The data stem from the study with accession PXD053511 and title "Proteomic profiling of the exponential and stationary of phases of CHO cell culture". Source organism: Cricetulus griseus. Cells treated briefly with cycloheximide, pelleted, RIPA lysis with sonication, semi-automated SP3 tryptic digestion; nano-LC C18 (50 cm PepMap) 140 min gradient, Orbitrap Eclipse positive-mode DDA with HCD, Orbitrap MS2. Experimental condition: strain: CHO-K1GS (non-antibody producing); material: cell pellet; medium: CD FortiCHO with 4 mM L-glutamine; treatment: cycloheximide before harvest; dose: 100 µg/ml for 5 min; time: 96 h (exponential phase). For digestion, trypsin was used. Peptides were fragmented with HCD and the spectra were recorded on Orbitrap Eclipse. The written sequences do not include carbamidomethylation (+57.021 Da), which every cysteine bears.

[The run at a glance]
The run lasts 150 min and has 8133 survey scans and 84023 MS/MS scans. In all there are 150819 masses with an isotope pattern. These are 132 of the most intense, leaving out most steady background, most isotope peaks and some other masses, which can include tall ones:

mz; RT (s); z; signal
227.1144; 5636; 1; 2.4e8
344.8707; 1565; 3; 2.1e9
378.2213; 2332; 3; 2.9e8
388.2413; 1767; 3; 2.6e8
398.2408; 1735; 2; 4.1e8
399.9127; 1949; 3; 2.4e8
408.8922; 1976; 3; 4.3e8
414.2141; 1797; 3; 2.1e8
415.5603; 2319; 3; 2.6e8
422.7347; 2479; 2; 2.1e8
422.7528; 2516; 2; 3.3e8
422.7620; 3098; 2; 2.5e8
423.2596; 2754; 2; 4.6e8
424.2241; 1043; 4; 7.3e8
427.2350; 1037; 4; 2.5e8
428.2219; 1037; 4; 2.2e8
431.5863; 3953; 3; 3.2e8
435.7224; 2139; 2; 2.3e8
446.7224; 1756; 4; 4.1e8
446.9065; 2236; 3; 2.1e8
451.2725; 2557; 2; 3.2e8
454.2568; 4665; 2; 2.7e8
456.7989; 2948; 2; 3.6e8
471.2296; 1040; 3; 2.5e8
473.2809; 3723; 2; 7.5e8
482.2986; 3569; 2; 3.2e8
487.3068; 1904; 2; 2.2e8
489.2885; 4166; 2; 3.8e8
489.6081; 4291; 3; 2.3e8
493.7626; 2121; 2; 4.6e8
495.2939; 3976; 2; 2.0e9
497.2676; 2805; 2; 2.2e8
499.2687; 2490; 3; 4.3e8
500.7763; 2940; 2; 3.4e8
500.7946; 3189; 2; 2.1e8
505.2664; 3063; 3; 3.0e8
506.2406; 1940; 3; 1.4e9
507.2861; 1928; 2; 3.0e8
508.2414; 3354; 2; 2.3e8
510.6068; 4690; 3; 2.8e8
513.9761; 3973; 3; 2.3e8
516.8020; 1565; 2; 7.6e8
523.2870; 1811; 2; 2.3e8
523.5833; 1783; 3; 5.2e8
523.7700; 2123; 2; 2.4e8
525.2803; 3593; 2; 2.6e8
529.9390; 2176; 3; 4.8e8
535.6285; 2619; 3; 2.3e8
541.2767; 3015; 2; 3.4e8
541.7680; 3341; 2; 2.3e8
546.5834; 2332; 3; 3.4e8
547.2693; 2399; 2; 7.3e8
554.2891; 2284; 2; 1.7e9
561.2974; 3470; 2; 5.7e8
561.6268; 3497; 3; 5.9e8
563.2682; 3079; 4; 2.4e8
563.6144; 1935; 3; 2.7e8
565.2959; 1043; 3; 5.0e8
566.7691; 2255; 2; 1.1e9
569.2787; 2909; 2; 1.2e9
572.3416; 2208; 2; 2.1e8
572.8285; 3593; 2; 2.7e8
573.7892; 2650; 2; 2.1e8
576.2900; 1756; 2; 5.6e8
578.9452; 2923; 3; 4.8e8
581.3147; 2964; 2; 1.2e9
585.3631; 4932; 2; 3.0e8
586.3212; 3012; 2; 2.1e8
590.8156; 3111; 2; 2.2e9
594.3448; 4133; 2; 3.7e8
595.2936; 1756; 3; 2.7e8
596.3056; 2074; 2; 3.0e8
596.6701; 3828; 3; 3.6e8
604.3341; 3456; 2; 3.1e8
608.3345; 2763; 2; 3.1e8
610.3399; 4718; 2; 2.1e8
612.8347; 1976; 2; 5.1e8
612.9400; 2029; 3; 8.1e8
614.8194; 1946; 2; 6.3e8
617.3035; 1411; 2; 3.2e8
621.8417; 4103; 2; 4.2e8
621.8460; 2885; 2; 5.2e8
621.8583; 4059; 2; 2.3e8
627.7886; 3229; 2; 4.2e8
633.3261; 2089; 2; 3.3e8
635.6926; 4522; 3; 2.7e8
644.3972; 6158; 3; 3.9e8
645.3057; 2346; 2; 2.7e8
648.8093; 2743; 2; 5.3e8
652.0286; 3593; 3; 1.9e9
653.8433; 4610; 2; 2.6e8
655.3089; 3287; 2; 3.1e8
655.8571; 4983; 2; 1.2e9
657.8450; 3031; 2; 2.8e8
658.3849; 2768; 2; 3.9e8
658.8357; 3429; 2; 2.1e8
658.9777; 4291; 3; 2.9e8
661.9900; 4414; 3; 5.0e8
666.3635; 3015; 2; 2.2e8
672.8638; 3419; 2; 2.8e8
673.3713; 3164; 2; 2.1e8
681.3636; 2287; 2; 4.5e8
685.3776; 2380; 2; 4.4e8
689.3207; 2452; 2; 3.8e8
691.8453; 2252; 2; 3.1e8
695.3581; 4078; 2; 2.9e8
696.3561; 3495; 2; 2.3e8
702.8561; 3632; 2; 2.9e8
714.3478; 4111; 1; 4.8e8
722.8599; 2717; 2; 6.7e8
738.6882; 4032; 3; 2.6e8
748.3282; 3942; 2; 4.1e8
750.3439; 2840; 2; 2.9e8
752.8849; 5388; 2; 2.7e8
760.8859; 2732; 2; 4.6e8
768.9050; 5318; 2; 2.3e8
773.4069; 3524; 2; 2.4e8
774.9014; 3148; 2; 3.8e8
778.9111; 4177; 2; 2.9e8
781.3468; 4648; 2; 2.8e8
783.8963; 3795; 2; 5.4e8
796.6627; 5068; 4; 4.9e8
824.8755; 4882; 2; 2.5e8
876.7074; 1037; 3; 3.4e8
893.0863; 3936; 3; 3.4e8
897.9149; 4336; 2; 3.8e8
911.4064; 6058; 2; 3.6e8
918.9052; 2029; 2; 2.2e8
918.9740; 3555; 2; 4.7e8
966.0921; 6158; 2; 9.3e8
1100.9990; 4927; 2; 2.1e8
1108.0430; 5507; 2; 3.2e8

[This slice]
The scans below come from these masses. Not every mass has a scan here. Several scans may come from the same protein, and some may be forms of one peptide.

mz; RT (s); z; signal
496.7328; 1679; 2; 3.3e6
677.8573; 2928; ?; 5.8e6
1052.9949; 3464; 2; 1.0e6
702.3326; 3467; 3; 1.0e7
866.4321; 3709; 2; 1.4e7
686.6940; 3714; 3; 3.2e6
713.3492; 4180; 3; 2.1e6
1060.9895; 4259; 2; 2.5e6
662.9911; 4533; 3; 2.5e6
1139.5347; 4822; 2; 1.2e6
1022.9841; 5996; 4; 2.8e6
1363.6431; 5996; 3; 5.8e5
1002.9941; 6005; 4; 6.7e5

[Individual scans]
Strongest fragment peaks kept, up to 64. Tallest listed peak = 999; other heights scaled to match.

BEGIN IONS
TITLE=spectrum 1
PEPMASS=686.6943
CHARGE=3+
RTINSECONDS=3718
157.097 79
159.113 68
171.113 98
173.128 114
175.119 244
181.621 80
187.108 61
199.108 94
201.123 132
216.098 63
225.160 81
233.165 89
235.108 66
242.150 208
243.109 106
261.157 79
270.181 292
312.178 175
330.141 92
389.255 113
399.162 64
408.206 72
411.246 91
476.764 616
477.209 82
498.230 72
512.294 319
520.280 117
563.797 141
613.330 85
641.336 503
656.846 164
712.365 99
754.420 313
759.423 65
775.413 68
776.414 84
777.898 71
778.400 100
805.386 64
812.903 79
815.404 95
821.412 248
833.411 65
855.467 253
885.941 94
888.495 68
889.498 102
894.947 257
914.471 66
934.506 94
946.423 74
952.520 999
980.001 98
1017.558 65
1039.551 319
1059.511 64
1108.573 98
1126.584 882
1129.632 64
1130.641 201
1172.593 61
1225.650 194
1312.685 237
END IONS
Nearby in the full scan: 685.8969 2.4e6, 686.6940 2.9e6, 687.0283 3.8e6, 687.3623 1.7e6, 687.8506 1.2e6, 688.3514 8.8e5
First choice: VGIFSNQSVSSPTLETVHR
Reliability: 99%
Fragment assignments:
- 952.520: y8
- 1126.584: y10
- 476.764: y8^2
- 641.336: y5
- 512.294: y4
- 1039.551: y9
- 754.420: y6
- 270.181: b3
- 894.947: y16^2
- 855.467: y7
- 821.412: y15^2
- 175.119: y1
- 1312.685: y12
- 1225.650: y11
- 312.178: y2
- 656.846: y12^2
- 563.797: y10^2
- 201.123: int. TV
- 520.280: y9^2
- 173.128: int. TV-CO
- 243.109: int. NQ
- 778.400: y14^2 isotope
- 712.365: y13-NH3^2
- 171.113: int. GI
- 980.001: y18^2
- 1108.573: y10-H2O
- 815.404: b8-H2O
- 885.941: y16-H2O^2
- 199.108: int. PT
- 934.506: y8-H2O
- 330.141: int. SNQ
- 411.246: y3
- 233.165: int. IF-CO
- 613.330: y11^2
- 477.209: int. FSNQ
- 157.097: b2
- 261.157: int. IF
- 812.903: y15-NH3^2
- 777.898: y14^2
- 159.113: int. SV-CO
- 235.108: int. FS
- 914.471: b9-H2O
- 833.411: b8
- 216.098: int. QS
- 187.108: int. SV

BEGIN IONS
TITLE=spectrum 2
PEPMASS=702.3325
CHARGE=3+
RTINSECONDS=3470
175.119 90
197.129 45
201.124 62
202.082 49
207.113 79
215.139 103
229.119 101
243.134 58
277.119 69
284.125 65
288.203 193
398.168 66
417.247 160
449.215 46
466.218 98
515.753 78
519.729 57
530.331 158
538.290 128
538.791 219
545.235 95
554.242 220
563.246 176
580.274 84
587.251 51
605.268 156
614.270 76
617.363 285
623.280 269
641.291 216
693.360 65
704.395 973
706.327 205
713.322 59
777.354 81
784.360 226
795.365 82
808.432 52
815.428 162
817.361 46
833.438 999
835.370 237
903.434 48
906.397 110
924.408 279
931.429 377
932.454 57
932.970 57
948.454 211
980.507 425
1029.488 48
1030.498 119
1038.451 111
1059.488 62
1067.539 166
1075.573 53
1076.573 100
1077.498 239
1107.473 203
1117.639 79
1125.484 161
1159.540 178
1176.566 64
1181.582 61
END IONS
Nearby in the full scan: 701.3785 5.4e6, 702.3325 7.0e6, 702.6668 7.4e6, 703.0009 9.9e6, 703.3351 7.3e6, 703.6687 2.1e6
First choice: ELSHSSPGENSFESSLELR
Reliability: 99%
Fragment assignments:
- 833.438: y7
- 704.395: y6
- 980.507: y8
- 617.363: y5
- 924.408: b9
- 623.280: b6-H2O
- 554.242: b11-H2O^2
- 641.291: b6
- 1107.473: b11-H2O
- 288.203: y2
- 563.246: b11^2
- 1067.539: y9
- 815.428: y7-H2O
- 1125.484: b11
- 417.247: y3
- 530.331: y4
- 1038.451: b10
- 906.397: b9-H2O
- 215.139: a2
- 175.119: y1
- 795.365: b8
- 777.354: b8-H2O
- 277.119: int. FE
- 398.168: int. PGEN
- 284.125: int. PGE
- 201.124: int. LS
- 1181.582: y10
- 243.134: b2
- 519.729: b10^2
- 202.082: int. NS
- 449.215: b4-H2O

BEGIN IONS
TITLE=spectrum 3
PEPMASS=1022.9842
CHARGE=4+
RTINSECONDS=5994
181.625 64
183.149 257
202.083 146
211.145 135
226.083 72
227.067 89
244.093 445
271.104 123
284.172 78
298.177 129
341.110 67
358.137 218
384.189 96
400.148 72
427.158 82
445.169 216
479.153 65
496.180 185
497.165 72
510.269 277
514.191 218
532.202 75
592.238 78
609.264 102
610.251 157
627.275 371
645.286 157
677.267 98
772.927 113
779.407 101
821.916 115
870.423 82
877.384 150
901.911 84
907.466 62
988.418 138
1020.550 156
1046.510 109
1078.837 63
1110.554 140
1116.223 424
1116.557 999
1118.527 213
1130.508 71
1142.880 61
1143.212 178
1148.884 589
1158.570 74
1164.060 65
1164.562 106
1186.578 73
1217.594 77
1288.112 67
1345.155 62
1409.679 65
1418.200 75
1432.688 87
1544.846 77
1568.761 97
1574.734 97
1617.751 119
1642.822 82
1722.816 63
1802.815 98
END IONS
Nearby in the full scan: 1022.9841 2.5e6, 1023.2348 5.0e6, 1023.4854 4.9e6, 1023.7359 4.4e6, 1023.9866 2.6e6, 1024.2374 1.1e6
First choice: DQNSSLPISSQDELMEAEKSEQPLSQVIQSLS(+79.97)PEHK
Reliability: 90%
Fragment assignments:
- 1148.884: y30^3
- 244.093: b2
- 627.275: b6-H2O
- 510.269: y4
- 183.149: int. LP-CO
- 358.137: b3
- 514.191: b5-H2O
- 445.169: b4
- 1118.527: y9
- 496.180: int. QSLS(+79.97)
- 645.286: b6
- 1020.550: y9-H3PO4
- 877.384: y7
- 202.083: int. NS
- 988.418: y8-NH3
- 211.145: int. LP
- 298.177: int. SLP
- 1617.751: y28^2
- 821.916: y14^2
- 772.927: y14-H3PO4^2
- 779.407: y7-H3PO4
- 677.267: y5
- 1568.761: y28-H3PO4^2
- 227.067: b2-NH3
- 1432.688: y12
- 427.158: b4-H2O
- 1642.822: y14
- 284.172: y2
- 1544.846: y14-H3PO4
- 1217.594: y10
- 532.202: b5
- 1186.578: y31^3
- 226.083: b2-H2O
- 341.110: b3-NH3
- 1288.112: y22^2
- 1722.816: y30^2
- 1078.837: y28^3
- 907.466: y8-H3PO4

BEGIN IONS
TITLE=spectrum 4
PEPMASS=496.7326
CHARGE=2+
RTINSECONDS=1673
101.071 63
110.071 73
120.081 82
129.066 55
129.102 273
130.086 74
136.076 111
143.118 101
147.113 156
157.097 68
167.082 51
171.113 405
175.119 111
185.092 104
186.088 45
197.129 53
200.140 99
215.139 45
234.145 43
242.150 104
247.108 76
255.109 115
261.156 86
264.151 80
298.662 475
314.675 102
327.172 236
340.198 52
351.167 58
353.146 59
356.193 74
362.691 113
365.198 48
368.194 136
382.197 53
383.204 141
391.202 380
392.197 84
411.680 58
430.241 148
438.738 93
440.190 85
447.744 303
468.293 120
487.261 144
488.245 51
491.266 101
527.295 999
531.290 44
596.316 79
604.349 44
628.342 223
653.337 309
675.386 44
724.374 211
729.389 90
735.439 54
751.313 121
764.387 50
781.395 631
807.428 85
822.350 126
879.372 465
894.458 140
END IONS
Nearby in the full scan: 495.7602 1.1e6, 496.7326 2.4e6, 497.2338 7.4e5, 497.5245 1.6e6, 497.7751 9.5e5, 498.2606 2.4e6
First choice: IGAGS(+79.97)PPGTR
Reliability: 99%
Fragment assignments:
- 527.295: y5
- 781.395: y9-H3PO4
- 298.662: y6-H3PO4^2
- 879.372: y9
- 171.113: b2
- 391.202: y9-H3PO4^2
- 653.337: y7-H3PO4
- 447.744: p-H3PO4^2
- 327.172: y7-H3PO4^2
- 724.374: y8-H3PO4
- 430.241: y4
- 368.194: b5-H3PO4
- 822.350: y8
- 751.313: y7
- 362.691: y8-H3PO4^2
- 175.119: y1
- 242.150: b3
- 143.118: a2
- 440.190: y9^2
- 264.151: y5^2
- 596.316: y6-H3PO4
- 101.071: int. GA-CO
- 411.680: y8^2
- 129.066: int. GA
- 186.088: int. GAG

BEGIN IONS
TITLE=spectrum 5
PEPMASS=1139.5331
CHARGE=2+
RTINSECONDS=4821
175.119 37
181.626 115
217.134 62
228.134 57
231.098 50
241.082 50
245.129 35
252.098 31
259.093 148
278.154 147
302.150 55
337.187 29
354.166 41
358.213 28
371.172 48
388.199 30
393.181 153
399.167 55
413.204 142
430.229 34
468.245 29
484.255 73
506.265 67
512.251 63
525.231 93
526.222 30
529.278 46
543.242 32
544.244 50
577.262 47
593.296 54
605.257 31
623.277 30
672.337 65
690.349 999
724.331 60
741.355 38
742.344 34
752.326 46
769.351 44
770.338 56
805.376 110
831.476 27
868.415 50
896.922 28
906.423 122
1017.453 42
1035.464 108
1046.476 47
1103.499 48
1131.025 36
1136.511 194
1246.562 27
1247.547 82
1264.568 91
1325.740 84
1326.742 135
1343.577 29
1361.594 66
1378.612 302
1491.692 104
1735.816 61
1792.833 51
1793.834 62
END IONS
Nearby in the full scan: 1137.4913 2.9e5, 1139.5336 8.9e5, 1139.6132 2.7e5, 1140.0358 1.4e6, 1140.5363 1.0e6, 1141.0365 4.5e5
First choice: EELNGPFLNQTETDPSLDMK
Reliability: 99%
Fragment assignments:
- 690.349: y6
- 1378.612: y12
- 1136.511: y10
- 393.181: y3
- 259.093: b2
- 278.154: y2
- 413.204: int. DPSL
- 906.423: y8
- 805.376: y7
- 1035.464: y9
- 1491.692: y13
- 525.231: b5-H2O
- 1264.568: y11
- 1247.547: y11-NH3
- 506.265: y4
- 1361.594: y12-NH3
- 672.337: y6-H2O
- 217.134: int. PF-CO
- 1793.834: y16 isotope
- 1735.816: y15
- 228.134: int. LN
- 770.338: b7-NH3
- 302.150: int. GPF
- 593.296: y5
- 1792.833: y16
- 231.098: a2
- 241.082: b2-H2O
- 544.244: int. PSLDM
- 868.415: y15^2
- 769.351: b7-H2O
- 1017.453: y9-H2O
- 354.166: b3-H2O
- 1131.025: p-NH3^2
- 245.129: int. PF
- 543.242: b5
- 358.213: int. PFL
- 896.922: y16^2
- 1246.562: y11-H2O

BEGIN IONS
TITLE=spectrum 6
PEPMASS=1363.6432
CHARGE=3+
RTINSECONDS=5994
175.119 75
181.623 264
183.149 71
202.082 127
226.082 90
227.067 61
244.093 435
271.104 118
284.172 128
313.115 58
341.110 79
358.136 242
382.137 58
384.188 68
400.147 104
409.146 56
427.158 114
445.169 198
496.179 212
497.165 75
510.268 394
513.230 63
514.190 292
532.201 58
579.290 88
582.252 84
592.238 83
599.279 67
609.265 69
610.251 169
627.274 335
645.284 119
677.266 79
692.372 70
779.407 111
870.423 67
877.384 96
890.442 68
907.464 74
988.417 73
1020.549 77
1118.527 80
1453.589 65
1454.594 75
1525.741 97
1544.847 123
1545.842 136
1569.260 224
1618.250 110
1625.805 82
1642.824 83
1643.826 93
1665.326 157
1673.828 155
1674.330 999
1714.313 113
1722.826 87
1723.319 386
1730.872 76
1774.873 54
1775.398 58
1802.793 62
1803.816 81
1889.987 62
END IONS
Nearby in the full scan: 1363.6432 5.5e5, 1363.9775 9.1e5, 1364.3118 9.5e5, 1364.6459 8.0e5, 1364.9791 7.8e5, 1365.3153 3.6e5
The same neutral mass as scan 3, in a different charge state and at about the same time. The peaks in common include scan 3's b6, y2, y4, y5, y7, y9, y14 and y30^2.
First choice: DQNSSLPISSQDELMEAEKSEQPLSQVIQSLS(+79.97)PEHK
Reliability: 90%
Fragment assignments:
- 244.093: b2
- 510.268: y4
- 627.274: b6-H2O
- 514.190: b5-H2O
- 358.136: b3
- 496.179: int. QSLS(+79.97)
- 445.169: b4
- 1673.828: y30-H3PO4^2
- 1545.842: y14-H3PO4 isotope
- 284.172: y2
- 202.082: int. NS
- 1544.847: y14-H3PO4
- 645.284: b6
- 427.158: b4-H2O
- 1714.313: y30-NH3^2
- 779.407: y7-H3PO4
- 877.384: y7
- 1643.826: y14 isotope
- 226.082: b2-H2O
- 579.290: y5-H3PO4
- 1722.826: y30^2
- 1642.824: y14
- 1625.805: y14-NH3
- 1118.527: y9
- 341.110: b3-NH3
- 677.266: y5
- 1020.549: y9-H3PO4
- 907.464: y8-H3PO4
- 988.417: y8-NH3
- 692.372: y6-H3PO4
- 227.067: b2-NH3
- 532.201: b5

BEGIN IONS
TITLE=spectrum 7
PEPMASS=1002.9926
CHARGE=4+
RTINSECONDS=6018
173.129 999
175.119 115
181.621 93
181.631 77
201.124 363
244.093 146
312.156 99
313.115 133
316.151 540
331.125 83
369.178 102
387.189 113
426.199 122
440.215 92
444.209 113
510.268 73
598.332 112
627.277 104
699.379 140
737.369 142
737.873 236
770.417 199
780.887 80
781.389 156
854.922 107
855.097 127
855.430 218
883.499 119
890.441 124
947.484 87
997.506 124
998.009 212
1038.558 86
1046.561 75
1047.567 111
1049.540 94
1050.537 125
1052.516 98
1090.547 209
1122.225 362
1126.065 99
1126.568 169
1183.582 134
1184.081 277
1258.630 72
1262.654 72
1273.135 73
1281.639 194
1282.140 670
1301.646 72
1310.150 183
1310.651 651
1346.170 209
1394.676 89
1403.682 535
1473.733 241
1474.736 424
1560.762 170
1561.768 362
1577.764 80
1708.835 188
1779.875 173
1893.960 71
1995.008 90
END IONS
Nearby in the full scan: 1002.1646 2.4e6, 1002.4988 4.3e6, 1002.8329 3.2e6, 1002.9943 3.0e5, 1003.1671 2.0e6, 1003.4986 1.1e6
Compared with scan 3, this peptide measures about 79.97 Da lighter. The peaks in common include scan 3's b2 and y4. Shifted by that mass, divided by the ion's charge: scan 3's y9 to 1038.558, y28^2 to 1577.764, y30^3 to 1122.225.
First choice: DQNSSLPISSQDELMEAEKSEQPLSQVIQSLSPEHK
Reliability: 60%
Runners-up: something unlisted (prob. 40%)
Fragment assignments:
- 1122.225: y30^3
- 855.430: b8
- 244.093: b2
- 627.277: b6-H2O
- 1038.558: y9
- 1577.764: y28^2
- 510.268: y4

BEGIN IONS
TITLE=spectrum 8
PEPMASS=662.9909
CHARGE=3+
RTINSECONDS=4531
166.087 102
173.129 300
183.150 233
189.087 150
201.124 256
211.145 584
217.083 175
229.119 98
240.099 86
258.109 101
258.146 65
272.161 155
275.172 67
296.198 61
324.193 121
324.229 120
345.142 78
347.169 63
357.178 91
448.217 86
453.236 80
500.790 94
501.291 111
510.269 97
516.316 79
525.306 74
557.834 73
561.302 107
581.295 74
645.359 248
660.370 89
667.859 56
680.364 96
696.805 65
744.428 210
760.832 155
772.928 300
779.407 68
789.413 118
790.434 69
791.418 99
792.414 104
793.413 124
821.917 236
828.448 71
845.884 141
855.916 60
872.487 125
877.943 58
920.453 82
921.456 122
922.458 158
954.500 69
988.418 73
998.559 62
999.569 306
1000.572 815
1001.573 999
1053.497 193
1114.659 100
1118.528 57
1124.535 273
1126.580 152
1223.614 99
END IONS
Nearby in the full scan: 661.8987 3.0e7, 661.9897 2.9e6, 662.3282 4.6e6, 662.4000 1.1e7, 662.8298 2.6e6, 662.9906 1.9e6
Relative to scan 3, the neutral mass is about 2101.96 Da lighter. Recurring here: scan 3's y4, y9 and y14^2.
First choice: SEQPLSQVIQSLS(+79.97)PEHK
Reliability: 70%
Runners-up: SEQPLSQVIQS(+79.97)LSPEHK (prob. 15%); something unlisted (prob. 15%)
Fragment assignments for the leading candidate:
- 772.928: y14-H3PO4^2
- 821.917: y14^2
- 217.083: b2
- 189.087: a2
- 510.269: y4
- 345.142: b3
- 988.418: y8-NH3
- 779.407: y7-H3PO4
- 1118.528: y9
- 667.859: y12-H3PO4^2

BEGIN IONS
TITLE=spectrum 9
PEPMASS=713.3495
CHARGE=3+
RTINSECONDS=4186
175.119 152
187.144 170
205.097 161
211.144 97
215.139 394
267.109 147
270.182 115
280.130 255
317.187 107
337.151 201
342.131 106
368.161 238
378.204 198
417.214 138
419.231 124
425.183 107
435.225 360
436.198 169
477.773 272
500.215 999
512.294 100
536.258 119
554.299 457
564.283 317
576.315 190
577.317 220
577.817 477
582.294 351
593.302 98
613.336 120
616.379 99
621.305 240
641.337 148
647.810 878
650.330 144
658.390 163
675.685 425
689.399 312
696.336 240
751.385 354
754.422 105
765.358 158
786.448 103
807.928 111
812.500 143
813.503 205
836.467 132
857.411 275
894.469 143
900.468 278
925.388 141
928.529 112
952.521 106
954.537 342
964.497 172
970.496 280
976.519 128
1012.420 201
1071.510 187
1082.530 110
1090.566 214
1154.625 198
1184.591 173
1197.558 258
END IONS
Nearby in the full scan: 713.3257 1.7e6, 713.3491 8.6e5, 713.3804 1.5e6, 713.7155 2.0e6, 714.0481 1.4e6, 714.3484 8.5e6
First choice: VGIFSNQSVSS(+79.97)PTLETVHR
Reliability: 25%
Runners-up: VGIFSNQS(+79.97)VSSPTLETVHR (prob. 20%); VGIFSNQSVS(+79.97)SPTLETVHR (prob. 20%); VGIFS(+79.97)NQSVSSPTLETVHR (prob. 20%); something unlisted (prob. 15%)
Fragment assignments for the leading candidate:
- 175.119: y1
- 641.337: y5
- 419.231: y7-H2O^2
- 270.182: b3
- 952.521: y8
- 754.422: y6
- 512.294: y4

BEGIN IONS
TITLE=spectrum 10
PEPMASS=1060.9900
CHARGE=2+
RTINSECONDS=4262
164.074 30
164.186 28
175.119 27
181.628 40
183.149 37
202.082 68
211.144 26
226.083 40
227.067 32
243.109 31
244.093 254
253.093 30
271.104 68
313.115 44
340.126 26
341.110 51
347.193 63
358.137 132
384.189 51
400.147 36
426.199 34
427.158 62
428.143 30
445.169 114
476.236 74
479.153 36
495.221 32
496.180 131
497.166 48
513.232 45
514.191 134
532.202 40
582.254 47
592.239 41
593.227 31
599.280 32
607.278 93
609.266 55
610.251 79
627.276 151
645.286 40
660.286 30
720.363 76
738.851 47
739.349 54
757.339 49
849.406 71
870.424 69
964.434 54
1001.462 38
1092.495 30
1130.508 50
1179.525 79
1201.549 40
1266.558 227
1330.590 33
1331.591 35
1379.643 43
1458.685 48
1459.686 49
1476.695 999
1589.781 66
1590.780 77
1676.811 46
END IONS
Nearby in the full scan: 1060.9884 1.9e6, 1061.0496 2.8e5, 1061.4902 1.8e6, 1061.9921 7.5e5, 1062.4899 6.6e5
Compared with scan 3, this peptide measures about 1967.94 Da lighter. Shared peaks include scan 3's b2, b3, b4, b5 and b6. Shifted by that mass, divided by the ion's charge: scan 3's y30^2 to 738.851 (y13^2 here).
First choice: DQNSSLPISSQDELMEAEK
Reliability: 99%
Fragment assignments:
- 1476.695: y13
- 244.093: b2
- 1266.558: y11
- 627.276: b6-H2O
- 514.191: b5-H2O
- 358.137: b3
- 445.169: b4
- 607.278: y5
- 1179.525: y10
- 1590.780: y14 isotope
- 720.363: y6
- 476.236: y4
- 849.406: y7
- 202.082: int. NS
- 1589.781: y14
- 347.193: y3
- 427.158: b4-H2O
- 964.434: y8
- 739.349: y13^2 isotope
- 341.110: b3-NH3
- 1459.686: y13-H2O isotope
- 1458.685: y13-H2O
- 738.851: y13^2
- 1676.811: y15
- 1379.643: y12
- 226.083: b2-H2O
- 645.286: b6
- 532.202: b5
- 183.149: int. LP-CO
- 227.067: b2-NH3
- 243.109: int. QN
- 428.143: b4-NH3
- 1092.495: y9
- 340.126: b3-H2O
- 211.144: int. LP

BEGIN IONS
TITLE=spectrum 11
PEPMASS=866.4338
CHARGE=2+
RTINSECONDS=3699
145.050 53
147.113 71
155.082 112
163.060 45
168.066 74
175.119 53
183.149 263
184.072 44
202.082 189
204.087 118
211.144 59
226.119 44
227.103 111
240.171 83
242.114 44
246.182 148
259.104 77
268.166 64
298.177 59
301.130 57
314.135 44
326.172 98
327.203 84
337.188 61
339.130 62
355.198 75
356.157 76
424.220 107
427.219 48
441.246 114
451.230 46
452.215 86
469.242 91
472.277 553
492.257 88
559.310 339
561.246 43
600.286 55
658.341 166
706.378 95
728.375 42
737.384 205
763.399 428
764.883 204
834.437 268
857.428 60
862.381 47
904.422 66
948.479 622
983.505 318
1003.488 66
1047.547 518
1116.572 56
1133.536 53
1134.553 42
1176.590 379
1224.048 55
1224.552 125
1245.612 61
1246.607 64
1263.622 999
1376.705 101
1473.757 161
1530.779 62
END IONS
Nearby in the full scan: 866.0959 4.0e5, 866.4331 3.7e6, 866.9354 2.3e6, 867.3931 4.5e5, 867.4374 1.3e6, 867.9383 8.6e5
First choice: NSGPISEVNAGFSPEVK
Reliability: 99%
Fragment assignments:
- 1263.622: y12
- 948.479: y9
- 472.277: y4
- 1047.547: y10
- 763.399: y7
- 1176.590: y11
- 559.310: y5
- 834.437: y8
- 183.149: int. PI-CO
- 737.384: y14^2
- 202.082: b2
- 1473.757: y14
- 246.182: y2
- 441.246: a5
- 155.082: int. GP
- 227.103: int. PE
- 1376.705: y13
- 326.172: int. PEV
- 706.378: y6
- 469.242: b5
- 452.215: b5-NH3
- 259.104: b3
- 356.157: b4
- 355.198: int. SGPI
- 147.113: y1
- 268.166: int. GPI
- 1246.607: y12-NH3
- 1530.779: y15
- 339.130: b4-NH3
- 1245.612: y12-H2O
- 857.428: p-H2O^2
- 211.144: int. PI
- 298.177: int. PIS
- 427.219: int. PISE
- 451.230: b5-H2O
- 314.135: int. SPE
- 184.072: b2-H2O
- 242.114: int. SGP
- 728.375: y14-H2O^2

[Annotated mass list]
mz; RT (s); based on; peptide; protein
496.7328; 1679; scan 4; IGAGS(+79.97)PPGTR; Srrm2
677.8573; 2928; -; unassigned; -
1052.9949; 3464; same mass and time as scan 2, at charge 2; ELSHSSPGENSFESSLELR; Srrm2
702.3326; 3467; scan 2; ELSHSSPGENSFESSLELR; Srrm2
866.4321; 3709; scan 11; NSGPISEVNAGFSPEVK; Srrm2
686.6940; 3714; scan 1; VGIFSNQSVSSPTLETVHR; Srrm2
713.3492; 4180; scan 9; VGIFSNQSVSS(+79.97)PTLETVHR (site uncertain); Srrm2
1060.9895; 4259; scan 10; DQNSSLPISSQDELMEAEK; Srrm2
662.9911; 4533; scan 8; SEQPLSQVIQSLS(+79.97)PEHK (site uncertain); Srrm2
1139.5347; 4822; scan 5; EELNGPFLNQTETDPSLDMK; Srrm2
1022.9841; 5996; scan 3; DQNSSLPISSQDELMEAEKSEQPLSQVIQSLS(+79.97)PEHK; Srrm2
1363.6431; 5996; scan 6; DQNSSLPISSQDELMEAEKSEQPLSQVIQSLS(+79.97)PEHK; Srrm2
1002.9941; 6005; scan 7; DQNSSLPISSQDELMEAEKSEQPLSQVIQSLSPEHK (uncertain); Srrm2, if the peptide is right

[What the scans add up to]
- Scans 1, 2, 3, 4, 5, 6, 8, 9, 10 and 11: 8 peptides of Serine/arginine repetitive matrix 2 (Srrm2, A0A8C2M1J9). These scans cover residues 1177-1222, 1276-1331 and 1353-1371 of its 2704 residues. Scan 7 may belong here too.